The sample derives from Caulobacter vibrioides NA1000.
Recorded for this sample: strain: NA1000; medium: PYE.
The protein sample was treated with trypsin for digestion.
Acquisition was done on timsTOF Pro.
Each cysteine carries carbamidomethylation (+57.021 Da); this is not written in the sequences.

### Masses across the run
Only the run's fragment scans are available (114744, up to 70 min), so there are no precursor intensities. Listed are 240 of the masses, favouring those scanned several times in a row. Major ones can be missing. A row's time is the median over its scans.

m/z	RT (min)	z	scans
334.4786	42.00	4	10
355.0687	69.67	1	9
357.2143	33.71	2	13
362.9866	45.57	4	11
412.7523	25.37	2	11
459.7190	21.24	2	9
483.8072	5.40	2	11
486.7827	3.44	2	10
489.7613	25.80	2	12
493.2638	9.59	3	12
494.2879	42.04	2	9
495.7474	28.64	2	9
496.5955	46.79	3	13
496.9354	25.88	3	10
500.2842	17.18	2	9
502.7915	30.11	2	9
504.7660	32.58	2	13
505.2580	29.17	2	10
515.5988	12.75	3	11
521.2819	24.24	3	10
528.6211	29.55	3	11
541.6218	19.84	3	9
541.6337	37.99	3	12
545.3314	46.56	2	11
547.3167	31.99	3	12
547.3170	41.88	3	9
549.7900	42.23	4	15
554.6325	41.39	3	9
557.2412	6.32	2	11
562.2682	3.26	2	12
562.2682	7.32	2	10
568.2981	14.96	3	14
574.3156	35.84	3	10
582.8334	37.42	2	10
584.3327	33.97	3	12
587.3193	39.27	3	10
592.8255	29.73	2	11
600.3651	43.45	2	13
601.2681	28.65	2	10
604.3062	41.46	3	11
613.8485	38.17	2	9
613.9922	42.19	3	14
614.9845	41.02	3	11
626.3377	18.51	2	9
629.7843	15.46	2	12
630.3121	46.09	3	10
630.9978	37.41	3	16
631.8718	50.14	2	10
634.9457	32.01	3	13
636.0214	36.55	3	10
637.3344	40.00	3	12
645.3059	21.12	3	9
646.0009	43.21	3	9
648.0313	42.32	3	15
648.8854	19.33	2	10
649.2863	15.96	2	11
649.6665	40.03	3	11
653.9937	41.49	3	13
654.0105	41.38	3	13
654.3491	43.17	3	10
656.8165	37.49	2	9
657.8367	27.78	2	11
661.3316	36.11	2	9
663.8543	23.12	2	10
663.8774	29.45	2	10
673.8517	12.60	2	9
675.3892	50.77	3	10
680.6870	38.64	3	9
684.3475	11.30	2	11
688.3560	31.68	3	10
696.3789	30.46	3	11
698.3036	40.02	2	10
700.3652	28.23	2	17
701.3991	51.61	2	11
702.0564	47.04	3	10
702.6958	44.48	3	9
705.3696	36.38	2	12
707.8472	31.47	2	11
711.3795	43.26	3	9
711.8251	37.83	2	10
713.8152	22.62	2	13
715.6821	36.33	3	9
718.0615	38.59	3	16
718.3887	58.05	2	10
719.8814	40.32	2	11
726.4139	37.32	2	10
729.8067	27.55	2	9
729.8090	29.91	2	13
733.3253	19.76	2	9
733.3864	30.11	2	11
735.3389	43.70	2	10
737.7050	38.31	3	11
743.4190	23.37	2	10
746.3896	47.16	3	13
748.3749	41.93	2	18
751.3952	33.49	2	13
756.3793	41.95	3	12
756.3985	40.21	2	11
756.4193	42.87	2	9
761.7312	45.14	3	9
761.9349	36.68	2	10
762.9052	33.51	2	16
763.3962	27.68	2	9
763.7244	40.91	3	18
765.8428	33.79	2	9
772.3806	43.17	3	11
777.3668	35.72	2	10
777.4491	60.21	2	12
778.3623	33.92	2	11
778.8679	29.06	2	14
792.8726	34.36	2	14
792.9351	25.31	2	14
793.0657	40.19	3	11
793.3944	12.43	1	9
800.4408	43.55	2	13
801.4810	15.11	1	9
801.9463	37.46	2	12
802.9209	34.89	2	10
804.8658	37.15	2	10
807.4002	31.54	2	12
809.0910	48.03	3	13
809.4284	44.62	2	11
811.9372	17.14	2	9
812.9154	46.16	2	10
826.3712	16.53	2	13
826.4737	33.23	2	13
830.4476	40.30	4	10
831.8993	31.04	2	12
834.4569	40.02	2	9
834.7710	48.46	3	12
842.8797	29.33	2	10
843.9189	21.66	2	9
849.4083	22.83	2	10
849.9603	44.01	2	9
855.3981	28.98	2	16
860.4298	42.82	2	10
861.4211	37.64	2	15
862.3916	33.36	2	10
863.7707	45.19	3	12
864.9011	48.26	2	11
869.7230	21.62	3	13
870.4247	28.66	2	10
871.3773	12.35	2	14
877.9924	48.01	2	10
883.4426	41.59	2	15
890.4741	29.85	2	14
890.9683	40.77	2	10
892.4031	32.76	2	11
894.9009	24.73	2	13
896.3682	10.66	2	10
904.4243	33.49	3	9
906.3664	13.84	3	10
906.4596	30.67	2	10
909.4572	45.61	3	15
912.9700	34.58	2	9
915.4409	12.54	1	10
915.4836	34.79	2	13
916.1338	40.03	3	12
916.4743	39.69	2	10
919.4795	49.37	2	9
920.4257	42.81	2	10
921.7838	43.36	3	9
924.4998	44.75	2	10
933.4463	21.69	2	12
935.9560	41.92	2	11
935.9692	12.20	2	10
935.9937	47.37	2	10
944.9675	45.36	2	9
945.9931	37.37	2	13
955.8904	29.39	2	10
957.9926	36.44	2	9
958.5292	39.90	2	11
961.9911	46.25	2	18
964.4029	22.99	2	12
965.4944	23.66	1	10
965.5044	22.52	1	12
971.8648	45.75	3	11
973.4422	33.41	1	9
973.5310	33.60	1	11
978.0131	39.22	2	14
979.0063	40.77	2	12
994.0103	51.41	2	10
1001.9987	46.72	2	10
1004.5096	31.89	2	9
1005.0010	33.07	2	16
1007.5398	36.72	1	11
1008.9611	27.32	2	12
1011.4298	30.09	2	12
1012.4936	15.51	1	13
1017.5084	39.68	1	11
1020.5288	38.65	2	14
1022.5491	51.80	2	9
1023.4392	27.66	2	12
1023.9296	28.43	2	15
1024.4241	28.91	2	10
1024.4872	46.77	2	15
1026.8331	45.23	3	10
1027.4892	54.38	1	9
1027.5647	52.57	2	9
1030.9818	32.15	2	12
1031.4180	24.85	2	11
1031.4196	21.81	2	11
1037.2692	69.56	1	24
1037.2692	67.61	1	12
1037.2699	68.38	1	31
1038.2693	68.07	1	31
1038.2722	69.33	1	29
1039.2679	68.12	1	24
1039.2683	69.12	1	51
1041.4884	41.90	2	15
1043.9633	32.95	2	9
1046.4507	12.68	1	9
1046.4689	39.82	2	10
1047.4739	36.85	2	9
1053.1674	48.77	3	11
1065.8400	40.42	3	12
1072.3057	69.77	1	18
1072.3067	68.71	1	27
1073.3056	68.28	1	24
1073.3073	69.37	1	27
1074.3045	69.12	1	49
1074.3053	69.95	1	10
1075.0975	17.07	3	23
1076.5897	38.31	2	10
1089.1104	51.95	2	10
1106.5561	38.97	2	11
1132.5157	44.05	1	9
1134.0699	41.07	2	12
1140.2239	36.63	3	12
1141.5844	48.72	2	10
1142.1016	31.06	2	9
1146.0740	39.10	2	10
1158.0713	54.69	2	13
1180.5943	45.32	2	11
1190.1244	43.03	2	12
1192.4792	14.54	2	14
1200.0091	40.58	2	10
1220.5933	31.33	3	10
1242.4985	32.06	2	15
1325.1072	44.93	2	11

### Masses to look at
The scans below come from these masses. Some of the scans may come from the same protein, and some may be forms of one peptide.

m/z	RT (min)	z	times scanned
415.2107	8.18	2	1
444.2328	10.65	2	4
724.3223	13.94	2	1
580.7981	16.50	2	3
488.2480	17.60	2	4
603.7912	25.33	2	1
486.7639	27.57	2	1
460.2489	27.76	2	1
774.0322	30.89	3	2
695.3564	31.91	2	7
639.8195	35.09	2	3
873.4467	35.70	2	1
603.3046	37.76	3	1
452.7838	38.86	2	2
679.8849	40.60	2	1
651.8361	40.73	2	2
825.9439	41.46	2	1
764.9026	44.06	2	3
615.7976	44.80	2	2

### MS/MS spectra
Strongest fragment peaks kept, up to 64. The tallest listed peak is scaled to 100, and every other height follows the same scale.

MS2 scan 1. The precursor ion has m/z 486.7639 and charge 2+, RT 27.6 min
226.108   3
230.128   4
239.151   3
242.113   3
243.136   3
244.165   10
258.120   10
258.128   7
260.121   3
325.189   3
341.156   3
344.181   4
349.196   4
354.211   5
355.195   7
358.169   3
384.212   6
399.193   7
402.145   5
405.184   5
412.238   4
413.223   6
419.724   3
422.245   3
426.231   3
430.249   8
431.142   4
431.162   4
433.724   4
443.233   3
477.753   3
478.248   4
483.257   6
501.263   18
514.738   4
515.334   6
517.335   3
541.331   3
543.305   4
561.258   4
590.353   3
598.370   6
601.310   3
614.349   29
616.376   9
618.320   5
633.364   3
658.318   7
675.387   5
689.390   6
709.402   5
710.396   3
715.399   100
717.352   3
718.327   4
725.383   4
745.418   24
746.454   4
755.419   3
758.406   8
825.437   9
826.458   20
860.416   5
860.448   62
Fragment matches: 244.165 y2 +PK | 501.263 y4 +EQ | 614.349 y5 +L | 715.399 y6 +T | 258.120 b2 +AW | 354.211 y3-H2O | 355.195 y3-NH3 | 483.257 y4-H2O | 349.196 y6-H2O²⁺ | 341.156 b3-H2O | 230.128 a2 | 477.753 p-H2O²⁺ | 478.248 p-NH3²⁺ | 344.181 int. TLE
Peptide matches:
  AWTLEQPK [90%]

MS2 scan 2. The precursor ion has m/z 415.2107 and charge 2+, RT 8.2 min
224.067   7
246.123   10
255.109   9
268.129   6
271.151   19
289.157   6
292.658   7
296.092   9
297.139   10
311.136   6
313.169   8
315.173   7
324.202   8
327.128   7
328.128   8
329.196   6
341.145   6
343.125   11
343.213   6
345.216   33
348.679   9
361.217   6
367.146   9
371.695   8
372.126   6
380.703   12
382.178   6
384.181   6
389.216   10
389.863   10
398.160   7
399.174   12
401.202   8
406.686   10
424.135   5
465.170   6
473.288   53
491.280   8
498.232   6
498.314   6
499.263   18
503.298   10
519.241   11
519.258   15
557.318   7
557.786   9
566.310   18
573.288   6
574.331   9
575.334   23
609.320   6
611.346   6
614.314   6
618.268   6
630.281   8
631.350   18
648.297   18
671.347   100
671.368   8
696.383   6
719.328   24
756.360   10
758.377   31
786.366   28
Fragment matches: no ion series assigned
Peptide matches: unassigned

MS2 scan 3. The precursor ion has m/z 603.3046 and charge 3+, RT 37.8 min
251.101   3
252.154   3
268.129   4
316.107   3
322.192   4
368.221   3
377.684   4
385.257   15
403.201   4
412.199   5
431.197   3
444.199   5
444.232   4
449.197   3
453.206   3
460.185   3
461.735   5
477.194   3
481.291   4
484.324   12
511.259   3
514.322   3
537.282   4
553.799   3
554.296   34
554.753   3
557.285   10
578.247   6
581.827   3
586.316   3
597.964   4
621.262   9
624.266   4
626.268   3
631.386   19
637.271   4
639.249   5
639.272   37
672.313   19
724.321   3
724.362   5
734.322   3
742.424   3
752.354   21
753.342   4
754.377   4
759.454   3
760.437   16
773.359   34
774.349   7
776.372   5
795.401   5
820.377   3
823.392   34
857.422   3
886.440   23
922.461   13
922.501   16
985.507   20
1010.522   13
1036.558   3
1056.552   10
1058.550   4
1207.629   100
Fragment matches: 444.199 y3 +CHK | 557.285 y4 +L | 672.313 y5 +D | 773.359 y6 +T | 886.440 y7 +L | 985.507 y8 +V | 1056.552 y9 +A | 453.206 b4 | 639.272 b6 +AD | 752.354 b7 +I | 823.392 b8 +A | 412.199 b8²⁺ | 922.461 b9 +V | 461.735 b9²⁺ | 621.262 b6-H2O | 724.362 a7 | 795.401 a8
Peptide matches:
  HISDADIAVLTDLCHK [99%]

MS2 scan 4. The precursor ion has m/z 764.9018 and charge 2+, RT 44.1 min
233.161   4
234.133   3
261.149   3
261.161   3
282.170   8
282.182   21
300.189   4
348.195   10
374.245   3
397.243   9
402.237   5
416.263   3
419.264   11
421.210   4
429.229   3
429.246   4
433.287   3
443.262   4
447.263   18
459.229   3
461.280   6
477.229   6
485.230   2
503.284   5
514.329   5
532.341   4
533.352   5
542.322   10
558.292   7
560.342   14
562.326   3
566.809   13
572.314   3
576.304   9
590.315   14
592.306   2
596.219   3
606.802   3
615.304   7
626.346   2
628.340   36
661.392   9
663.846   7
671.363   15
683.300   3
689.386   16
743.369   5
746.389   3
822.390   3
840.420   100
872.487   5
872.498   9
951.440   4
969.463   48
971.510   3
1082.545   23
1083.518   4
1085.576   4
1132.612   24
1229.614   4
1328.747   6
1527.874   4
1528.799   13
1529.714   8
Fragment matches: 416.263 y3 +QIR | 628.340 y5 +PD | 743.369 y6 +D | 840.420 y7 +P | 969.463 y8 +E | 485.230 y8²⁺ | 1082.545 y9 +I | 1229.614 y10 +F | 615.304 y10²⁺ | 300.189 b3 +VSL | 447.263 b4 +F | 560.342 b5 +I | 689.386 b6 +E | 951.440 y8-H2O | 606.802 y10-NH3²⁺ | 282.182 b3-H2O | 429.246 b4-H2O | 419.264 a4 | 661.392 a6 | 1528.799 p | 261.161 int. LF | 374.245 int. LFI | 503.284 int. LFIE
Peptide matches:
  VSLFIEPDPDQIR [99%]

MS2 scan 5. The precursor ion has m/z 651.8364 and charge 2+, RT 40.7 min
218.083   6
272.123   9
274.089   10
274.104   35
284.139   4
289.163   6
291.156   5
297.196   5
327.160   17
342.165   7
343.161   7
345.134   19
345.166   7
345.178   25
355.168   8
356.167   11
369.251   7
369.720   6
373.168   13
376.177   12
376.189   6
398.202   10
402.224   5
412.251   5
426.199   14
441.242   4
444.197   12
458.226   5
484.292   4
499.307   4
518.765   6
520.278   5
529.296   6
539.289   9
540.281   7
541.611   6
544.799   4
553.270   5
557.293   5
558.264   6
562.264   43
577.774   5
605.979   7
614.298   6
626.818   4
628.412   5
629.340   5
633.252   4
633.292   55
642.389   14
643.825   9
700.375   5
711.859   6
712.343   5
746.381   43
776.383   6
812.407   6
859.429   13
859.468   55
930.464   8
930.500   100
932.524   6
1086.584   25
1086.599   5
Fragment matches: 376.177 y4 | 562.264 y5 +W | 633.292 y6 +A | 746.381 y7 +I | 859.468 y8 +L | 930.500 y9 +A | 1086.599 y11 +GV | 274.104 b3 +TDG | 373.168 b4 +V | 557.293 b6 +AL | 426.199 b5-H2O | 539.289 b6-H2O | 345.178 a4 | 529.296 a6 | 272.123 int. DGV | 343.161 int. DGVA | 369.251 int. ALIA | 484.292 int. LIAW
Peptide matches:
  TDGVALIAWDGGK [99%]

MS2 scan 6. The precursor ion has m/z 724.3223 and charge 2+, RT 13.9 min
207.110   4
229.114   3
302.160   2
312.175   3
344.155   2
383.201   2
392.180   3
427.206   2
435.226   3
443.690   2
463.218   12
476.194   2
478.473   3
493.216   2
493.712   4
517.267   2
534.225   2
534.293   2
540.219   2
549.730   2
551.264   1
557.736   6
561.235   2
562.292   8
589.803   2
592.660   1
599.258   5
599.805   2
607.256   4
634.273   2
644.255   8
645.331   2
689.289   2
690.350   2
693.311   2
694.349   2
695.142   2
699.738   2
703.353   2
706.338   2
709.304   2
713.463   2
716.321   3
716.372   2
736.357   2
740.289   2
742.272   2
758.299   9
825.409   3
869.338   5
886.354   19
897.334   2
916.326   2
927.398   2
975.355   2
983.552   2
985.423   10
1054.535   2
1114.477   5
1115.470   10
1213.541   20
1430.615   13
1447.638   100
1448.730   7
Fragment matches: 312.175 y2 +HR | 427.206 y3 +D | 644.255 y5 +GC | 758.299 y6 +N | 886.354 y7 +Q | 443.690 y7²⁺ | 985.423 y8 +V | 493.216 y8²⁺ | 1114.477 y9 +E | 557.736 y9²⁺ | 1213.541 y10 +V | 463.218 b4 | 562.292 b5 +V | 690.350 b6 +Q | 740.289 y6-H2O | 869.338 y7-NH3 | 207.110 a2 | 435.226 a4 | 534.293 a5 | 1447.638 p | 392.180 int. YVE
Peptide matches:
  AYVEVQNGCDHR [99%]

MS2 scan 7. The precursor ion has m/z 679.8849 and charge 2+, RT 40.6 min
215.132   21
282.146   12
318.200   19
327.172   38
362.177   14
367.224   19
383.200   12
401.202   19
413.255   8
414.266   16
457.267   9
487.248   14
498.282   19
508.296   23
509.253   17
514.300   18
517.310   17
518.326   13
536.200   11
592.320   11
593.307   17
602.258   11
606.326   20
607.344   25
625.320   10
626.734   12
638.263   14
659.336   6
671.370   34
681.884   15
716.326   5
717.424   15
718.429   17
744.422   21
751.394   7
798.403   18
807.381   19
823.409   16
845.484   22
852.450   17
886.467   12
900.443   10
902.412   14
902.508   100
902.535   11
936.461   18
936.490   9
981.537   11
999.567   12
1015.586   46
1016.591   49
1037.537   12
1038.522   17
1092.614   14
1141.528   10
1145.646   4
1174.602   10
Fragment matches: 517.310 y5 | 717.424 y7 +SL | 845.484 y8 +Q | 902.508 y9 +G | 1015.586 y10 +L | 508.296 y10²⁺ | 457.267 b4 | 413.255 y4-NH3 | 625.320 b6-NH3 | 671.370 p-NH3²⁺ | 401.202 int. TELG | 1016.591 y10 13C
Peptide matches:
  LTELGQSLSALAR [90%]

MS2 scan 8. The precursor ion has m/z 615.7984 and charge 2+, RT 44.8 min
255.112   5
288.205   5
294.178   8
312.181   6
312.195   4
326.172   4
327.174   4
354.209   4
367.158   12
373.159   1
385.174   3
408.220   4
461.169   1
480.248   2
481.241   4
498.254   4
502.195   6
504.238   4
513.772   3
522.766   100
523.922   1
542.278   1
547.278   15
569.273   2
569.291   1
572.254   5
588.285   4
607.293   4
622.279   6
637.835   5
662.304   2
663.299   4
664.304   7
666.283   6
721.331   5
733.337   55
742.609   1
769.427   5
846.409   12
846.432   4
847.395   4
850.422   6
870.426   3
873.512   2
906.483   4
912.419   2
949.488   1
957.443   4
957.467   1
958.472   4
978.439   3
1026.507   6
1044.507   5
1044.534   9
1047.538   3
Fragment matches: 547.278 y3 +WWR | 662.304 y4 +D | 733.337 y5 +A | 846.432 y6 +L | 1044.534 y8 +PT | 522.766 y8²⁺ | 385.174 b4 | 498.254 b5 +L | 569.291 b6 +A | 1026.507 y8-H2O | 367.158 b4-H2O | 480.248 b5-H2O | 607.293 p-NH3²⁺
Peptide matches:
  ADPTLADWWR [99%]

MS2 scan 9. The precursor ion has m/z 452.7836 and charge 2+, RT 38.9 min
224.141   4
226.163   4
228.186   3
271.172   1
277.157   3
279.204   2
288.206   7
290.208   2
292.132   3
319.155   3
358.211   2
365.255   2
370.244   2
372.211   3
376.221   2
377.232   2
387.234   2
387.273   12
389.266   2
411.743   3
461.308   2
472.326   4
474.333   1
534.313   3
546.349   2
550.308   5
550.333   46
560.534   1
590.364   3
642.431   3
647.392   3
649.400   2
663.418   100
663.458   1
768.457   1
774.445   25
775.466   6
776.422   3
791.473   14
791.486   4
Fragment matches: 288.206 y2 +LR | 387.273 y3 +V | 550.333 y4 +Y | 663.418 y5 +L | 791.473 y6 +Q | 271.172 y2-NH3 | 370.244 y3-NH3 | 774.445 y6-NH3 | 224.141 b2-H2O | 376.221 int. LYV
Peptide matches:
  LQLYVLR [99%]

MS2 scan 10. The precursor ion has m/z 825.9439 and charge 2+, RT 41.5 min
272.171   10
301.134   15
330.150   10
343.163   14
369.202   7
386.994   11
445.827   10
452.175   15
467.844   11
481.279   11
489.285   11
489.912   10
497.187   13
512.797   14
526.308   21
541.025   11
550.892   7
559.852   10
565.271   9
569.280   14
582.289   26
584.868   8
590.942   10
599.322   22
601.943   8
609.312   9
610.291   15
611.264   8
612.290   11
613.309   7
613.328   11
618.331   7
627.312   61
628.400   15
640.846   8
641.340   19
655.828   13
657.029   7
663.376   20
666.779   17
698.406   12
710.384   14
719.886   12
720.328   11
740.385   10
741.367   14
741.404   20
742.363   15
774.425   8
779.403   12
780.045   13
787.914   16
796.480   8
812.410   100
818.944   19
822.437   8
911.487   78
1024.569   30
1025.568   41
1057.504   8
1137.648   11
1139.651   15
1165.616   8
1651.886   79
Fragment matches: 272.171 y2 +PR | 613.328 y5 +FGH | 741.367 y7 +GA | 812.410 y8 +A | 911.487 y9 +V | 1024.569 y10 +L | 512.797 y10²⁺ | 1137.648 y11 +L | 627.312 b6 | 740.385 b7 +L | 710.384 y14-NH3²⁺ | 610.291 b6-NH3 | 822.437 b8-NH3
Peptide matches:
  DVNANLLVAGAFGHPR [90%]

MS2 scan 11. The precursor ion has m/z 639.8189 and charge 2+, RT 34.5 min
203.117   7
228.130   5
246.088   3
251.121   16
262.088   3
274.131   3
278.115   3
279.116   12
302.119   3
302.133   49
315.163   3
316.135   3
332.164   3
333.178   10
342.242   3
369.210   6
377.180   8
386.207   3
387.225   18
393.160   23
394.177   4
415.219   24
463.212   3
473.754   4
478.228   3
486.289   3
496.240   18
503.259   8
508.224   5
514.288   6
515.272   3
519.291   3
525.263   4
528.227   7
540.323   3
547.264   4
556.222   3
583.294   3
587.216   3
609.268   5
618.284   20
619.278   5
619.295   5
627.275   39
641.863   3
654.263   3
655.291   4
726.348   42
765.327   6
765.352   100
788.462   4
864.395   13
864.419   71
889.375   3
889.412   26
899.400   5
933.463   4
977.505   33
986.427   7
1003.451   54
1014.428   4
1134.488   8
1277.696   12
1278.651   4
Fragment matches: 503.259 y5 | 618.284 y6 +D | 765.352 y7 +F | 864.419 y8 +V | 977.505 y9 +I | 302.133 b3 +SDV | 415.219 b4 +I | 514.288 b5 +V | 387.225 a4 | 486.289 a5
Peptide matches:
  SDVIVFDDAAAR [90%]

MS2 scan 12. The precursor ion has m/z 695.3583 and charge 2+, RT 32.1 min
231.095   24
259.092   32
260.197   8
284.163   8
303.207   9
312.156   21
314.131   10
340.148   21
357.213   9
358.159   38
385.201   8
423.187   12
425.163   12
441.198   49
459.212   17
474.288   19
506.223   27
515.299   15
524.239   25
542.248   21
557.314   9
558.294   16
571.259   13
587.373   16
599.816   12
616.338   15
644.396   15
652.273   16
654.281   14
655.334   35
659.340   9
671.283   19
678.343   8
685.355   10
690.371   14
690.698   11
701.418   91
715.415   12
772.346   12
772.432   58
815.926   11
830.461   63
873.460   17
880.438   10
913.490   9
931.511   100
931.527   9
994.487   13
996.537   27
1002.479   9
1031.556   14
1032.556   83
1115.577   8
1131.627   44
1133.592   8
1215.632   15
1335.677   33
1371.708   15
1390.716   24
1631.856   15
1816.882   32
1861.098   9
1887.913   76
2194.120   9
Fragment matches: 260.197 y2 +IK | 474.288 y4 +DV | 587.373 y5 +L | 644.396 y6 +G | 701.418 y7 +G | 830.461 y8 +E | 931.511 y9 +T | 1032.556 y10 +T | 1131.627 y11 +V | 259.092 b2 +EE | 358.159 b3 +V | 459.212 b4 +T | 913.490 y9-H2O | 557.314 y11-H2O²⁺ | 340.148 b3-H2O | 441.198 b4-H2O | 542.248 b5-H2O | 671.283 b6-H2O | 231.095 a2
Peptide matches:
  EEVTTEGGLDVIK [99%]

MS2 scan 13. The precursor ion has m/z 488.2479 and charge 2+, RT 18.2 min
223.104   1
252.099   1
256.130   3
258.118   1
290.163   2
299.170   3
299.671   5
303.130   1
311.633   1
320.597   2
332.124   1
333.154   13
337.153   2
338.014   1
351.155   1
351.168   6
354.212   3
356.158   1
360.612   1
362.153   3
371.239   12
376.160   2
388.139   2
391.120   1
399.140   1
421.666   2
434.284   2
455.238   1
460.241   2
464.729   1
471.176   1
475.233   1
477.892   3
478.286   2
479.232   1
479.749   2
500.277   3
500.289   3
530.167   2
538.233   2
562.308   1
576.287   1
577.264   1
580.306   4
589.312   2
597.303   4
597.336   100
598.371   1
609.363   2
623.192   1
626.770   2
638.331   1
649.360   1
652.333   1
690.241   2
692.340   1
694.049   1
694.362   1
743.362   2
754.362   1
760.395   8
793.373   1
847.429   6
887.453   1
Fragment matches: 371.239 y3 +PVR | 500.277 y4 +E | 597.336 y5 +P | 299.170 y5²⁺ | 760.395 y6 +Y | 847.429 y7 +S | 354.212 y3-NH3 | 580.306 y5-NH3 | 290.163 y5-H2O²⁺ | 743.362 y6-NH3
Peptide matches:
  GASYPEPVR [99%]

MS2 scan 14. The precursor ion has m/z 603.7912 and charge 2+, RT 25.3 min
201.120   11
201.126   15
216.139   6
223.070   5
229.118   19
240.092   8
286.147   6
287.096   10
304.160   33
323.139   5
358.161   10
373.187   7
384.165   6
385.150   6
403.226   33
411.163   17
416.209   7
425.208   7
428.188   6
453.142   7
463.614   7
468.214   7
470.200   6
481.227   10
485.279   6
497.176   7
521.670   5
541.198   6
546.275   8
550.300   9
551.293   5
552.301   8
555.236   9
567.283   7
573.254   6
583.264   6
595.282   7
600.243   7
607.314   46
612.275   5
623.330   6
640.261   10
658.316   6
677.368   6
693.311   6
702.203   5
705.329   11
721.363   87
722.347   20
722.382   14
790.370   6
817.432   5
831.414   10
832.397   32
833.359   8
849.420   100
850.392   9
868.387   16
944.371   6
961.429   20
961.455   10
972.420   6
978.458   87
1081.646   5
Fragment matches: 304.160 y2 +ER | 403.226 y3 +V | 550.300 y4 +F | 607.314 y5 +G | 721.363 y6 +N | 849.420 y7 +Q | 425.208 y7²⁺ | 978.458 y8 +E | 546.275 y9²⁺ +L | 229.118 b2 +DL | 358.161 b3 +E | 286.147 y2-H2O | 831.414 y7-H2O | 832.397 y7-NH3 | 416.209 y7-H2O²⁺ | 961.429 y8-NH3 | 481.227 y8-NH3²⁺ | 468.214 b4-H2O | 640.261 b6-NH3 | 201.126 a2 | 595.282 p-NH3²⁺
Peptide matches:
  DLEQNGFVER [99%]

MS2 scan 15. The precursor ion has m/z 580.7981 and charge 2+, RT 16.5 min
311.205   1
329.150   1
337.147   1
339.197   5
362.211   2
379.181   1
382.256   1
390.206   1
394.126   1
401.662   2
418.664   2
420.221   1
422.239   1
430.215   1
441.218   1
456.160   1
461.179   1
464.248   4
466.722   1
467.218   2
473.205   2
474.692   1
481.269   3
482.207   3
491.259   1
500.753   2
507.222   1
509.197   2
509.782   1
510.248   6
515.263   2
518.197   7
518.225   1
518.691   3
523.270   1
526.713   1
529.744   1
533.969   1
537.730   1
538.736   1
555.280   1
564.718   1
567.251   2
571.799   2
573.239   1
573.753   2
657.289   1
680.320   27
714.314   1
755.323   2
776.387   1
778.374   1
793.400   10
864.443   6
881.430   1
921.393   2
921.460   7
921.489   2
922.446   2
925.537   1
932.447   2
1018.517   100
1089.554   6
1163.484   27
Fragment matches: 464.248 y4 | 680.320 y6 +TD | 793.400 y7 +L | 864.443 y8 +A | 921.460 y9 +G | 1018.517 y10 +P | 1089.554 y11 +A | 776.387 y7-NH3 | 500.753 y10-H2O²⁺ | 571.799 p-H2O²⁺ | 555.280 int. PGALTD
Peptide matches:
  AAPGALTDTSTR [99%]

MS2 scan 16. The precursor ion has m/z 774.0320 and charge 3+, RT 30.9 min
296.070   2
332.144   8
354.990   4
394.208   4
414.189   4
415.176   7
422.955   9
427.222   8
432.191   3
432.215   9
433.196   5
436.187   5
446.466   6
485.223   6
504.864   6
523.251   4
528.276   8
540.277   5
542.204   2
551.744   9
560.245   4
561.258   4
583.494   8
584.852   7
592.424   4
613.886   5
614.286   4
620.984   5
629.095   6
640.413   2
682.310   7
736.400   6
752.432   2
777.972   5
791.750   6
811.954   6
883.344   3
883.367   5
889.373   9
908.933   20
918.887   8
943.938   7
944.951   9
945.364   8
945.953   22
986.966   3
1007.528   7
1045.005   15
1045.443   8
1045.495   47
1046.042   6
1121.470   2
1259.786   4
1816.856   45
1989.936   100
Fragment matches: 432.215 y4 | 883.367 y8 | 1121.470 y10 +HT | 682.310 y12²⁺ +EL | 1989.936 y19 | 1045.005 y20²⁺ +V | 432.191 b4 | 560.245 b6 +AG | 944.951 b18²⁺ | 986.966 y19-NH3²⁺ | 485.223 b5-H2O
Peptide matches:
  ACVTAGAQVVELHTGAYCDAAR [90%]

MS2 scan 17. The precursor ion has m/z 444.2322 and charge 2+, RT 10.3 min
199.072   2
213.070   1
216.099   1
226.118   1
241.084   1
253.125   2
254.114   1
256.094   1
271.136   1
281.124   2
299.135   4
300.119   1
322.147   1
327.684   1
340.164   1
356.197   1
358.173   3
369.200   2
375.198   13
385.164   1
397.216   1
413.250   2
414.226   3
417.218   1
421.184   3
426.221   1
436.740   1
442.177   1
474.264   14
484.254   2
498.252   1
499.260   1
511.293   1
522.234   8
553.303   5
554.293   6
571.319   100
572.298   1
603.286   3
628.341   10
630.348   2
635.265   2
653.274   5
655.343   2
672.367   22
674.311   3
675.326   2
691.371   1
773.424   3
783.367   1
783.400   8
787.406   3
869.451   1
Fragment matches: 375.198 y3 +AER | 474.264 y4 +V | 571.319 y5 +P | 672.367 y6 +T | 773.424 y7 +T | 216.099 b2 +NT | 358.173 y3-NH3 | 553.303 y5-H2O | 554.293 y5-NH3 | 655.343 y6-NH3 | 327.684 y6-H2O²⁺ | 199.072 b2-NH3 | 299.135 b3-H2O | 300.119 b3-NH3
Peptide matches:
  NTTPVAER [99%]

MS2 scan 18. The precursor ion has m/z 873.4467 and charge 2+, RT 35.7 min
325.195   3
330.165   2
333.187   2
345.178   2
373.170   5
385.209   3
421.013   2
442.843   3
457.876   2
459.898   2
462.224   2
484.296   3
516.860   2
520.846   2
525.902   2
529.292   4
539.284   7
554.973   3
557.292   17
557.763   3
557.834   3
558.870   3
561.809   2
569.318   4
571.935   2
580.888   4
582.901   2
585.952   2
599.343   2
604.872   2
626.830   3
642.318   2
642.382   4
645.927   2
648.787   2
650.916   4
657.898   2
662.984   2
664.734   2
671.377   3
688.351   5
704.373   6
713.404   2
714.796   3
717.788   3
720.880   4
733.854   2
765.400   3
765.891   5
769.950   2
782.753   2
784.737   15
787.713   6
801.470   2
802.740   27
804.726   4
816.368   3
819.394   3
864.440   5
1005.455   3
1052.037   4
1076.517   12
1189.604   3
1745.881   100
Compared with scan 5, this peptide measures about 443.22 Da heavier. Shared peaks include scan 5's b4 and b6. Moved by the same mass: scan 5's y4 to 819.394 (y8 here), y6 to 1076.517 (y10 here), y7 to 1189.604 (y11 here).
Fragment matches: 333.187 y3 +ASR | 462.224 y4 +E | 704.373 y7 +GGK | 819.394 y8 +D | 1005.455 y9 +W | 1076.517 y10 +A | 1189.604 y11 +I | 765.400 y15²⁺ | 373.170 b4 | 557.292 b6 +AL | 539.284 b6-H2O | 733.854 b15-H2O²⁺ | 345.178 a4 | 864.440 p-H2O²⁺ | 1745.881 p
Peptide matches:
  TDGVALIAWDGGKEASR [99%]

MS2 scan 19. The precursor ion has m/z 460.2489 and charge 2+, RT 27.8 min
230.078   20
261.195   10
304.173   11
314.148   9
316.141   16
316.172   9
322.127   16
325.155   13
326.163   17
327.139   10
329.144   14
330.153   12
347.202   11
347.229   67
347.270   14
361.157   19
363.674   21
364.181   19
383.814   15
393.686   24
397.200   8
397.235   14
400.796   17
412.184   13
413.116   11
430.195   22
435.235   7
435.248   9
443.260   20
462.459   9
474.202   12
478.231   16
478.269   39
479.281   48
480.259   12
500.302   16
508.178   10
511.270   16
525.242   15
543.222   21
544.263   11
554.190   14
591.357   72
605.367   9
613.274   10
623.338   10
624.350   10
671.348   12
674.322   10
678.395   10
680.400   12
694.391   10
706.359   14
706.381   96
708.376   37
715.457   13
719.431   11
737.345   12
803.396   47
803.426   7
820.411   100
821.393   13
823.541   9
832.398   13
Fragment matches: 347.229 y3 +SIK | 478.269 y4 +M | 591.357 y5 +I | 706.381 y6 +D | 820.411 y7 +N | 329.144 b3 +VND | 803.396 y7-NH3 | 474.202 int. NDIM
Peptide matches:
  VNDIMSIK [99%]

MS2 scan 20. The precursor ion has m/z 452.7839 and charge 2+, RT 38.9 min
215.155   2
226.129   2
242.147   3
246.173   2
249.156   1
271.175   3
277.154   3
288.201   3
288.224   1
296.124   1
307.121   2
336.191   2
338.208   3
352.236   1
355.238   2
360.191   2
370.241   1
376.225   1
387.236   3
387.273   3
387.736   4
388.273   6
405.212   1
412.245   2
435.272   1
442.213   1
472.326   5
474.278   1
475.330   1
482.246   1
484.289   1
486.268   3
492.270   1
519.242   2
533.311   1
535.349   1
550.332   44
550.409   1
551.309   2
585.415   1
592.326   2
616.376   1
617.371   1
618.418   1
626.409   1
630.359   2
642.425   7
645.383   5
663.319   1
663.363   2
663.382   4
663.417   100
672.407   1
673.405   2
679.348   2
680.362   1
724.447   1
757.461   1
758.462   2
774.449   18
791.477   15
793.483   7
The same precursor as scan 9 and at about the same time. The peaks in common include scan 9's y2, y3, y4, y5 and y6.
Fragment matches: 288.201 y2 +LR | 387.273 y3 +V | 550.332 y4 +Y | 663.417 y5 +L | 791.477 y6 +Q | 242.147 b2 +LQ | 355.238 b3 +L | 617.371 b5 +YV | 271.175 y2-NH3 | 370.241 y3-NH3 | 533.311 y4-NH3 | 774.449 y6-NH3 | 387.736 y6-NH3²⁺ | 338.208 b3-NH3 | 277.154 int. LY | 376.225 int. LYV | 405.212 int. QLY
Peptide matches:
  LQLYVLR [99%]

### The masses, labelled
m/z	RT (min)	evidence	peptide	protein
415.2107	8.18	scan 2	unknown	-
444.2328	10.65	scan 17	NTTPVAER	YjgP/YjgQ family membrane permease (A0A0H3C5Z4)
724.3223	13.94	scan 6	AYVEVQNGCDHR	tRNA 2-methylthioadenosine synthase-like protein (A0A0H3CEE4)
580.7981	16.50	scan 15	AAPGALTDTSTR	tRNA 2-methylthioadenosine synthase-like protein (A0A0H3CEE4)
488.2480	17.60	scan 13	GASYPEPVR	pdxJ
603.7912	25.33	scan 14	DLEQNGFVER	MarR-family transcriptional regulator (A0A0H3C8H9)
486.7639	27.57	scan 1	AWTLEQPK	YjgP/YjgQ family membrane permease (A0A0H3C5Z4)
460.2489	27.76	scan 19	VNDIMSIK	tRNA 2-methylthioadenosine synthase-like protein (A0A0H3CEE4)
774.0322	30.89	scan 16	ACVTAGAQVVELHTGAYCDAAR	pdxJ
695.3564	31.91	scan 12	EEVTTEGGLDVIK	pdxJ
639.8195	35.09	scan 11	SDVIVFDDAAAR	Universal stress protein family (A0A0H3C898)
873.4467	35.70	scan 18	TDGVALIAWDGGKEASR	Universal stress protein family (A0A0H3C898)
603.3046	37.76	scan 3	HISDADIAVLTDLCHK	pdxJ
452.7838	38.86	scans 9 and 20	LQLYVLR	YjgP/YjgQ family membrane permease (A0A0H3C5Z4)
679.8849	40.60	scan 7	LTELGQSLSALAR	MarR-family transcriptional regulator (A0A0H3C8H9)
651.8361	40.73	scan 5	TDGVALIAWDGGK	Universal stress protein family (A0A0H3C898)
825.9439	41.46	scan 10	DVNANLLVAGAFGHPR	Universal stress protein family (A0A0H3C898)
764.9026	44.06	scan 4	VSLFIEPDPDQIR	pdxJ
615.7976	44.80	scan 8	ADPTLADWWR	YjgP/YjgQ family membrane permease (A0A0H3C5Z4)

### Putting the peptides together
- Scans 1, 8, 9, 17 and 20: 4 peptides of YjgP/YjgQ family membrane permease (CCNA_01213, A0A0H3C5Z4). These scans cover residues 3-9, 124-141 and 197-204 of its 353 residues.
- Scans 3, 4, 12, 13 and 16: 5 peptides of Pyridoxine 5'-phosphate synthase (pdxJ, B8H623). These scans cover residues 20-28, 51-66, 101-113 and 132-166 of its 254 residues.
- Scans 5, 10, 11 and 18: 4 peptides of Universal stress protein family (CCNA_01519, A0A0H3C898). These scans cover residues 109-120, 149-165 and 230-245 of its 270 residues.
- Scans 6, 15 and 19: 3 peptides of tRNA 2-methylthioadenosine synthase-like protein (CCNA_03798, A0A0H3CEE4). These scans cover residues 124-135, 138-145 and 161-172 of its 443 residues.
- Scans 7 and 14: 2 peptides of MarR-family transcriptional regulator (CCNA_01913, A0A0H3C8H9). These scans cover residues 61-70 and 84-96 of its 126 residues.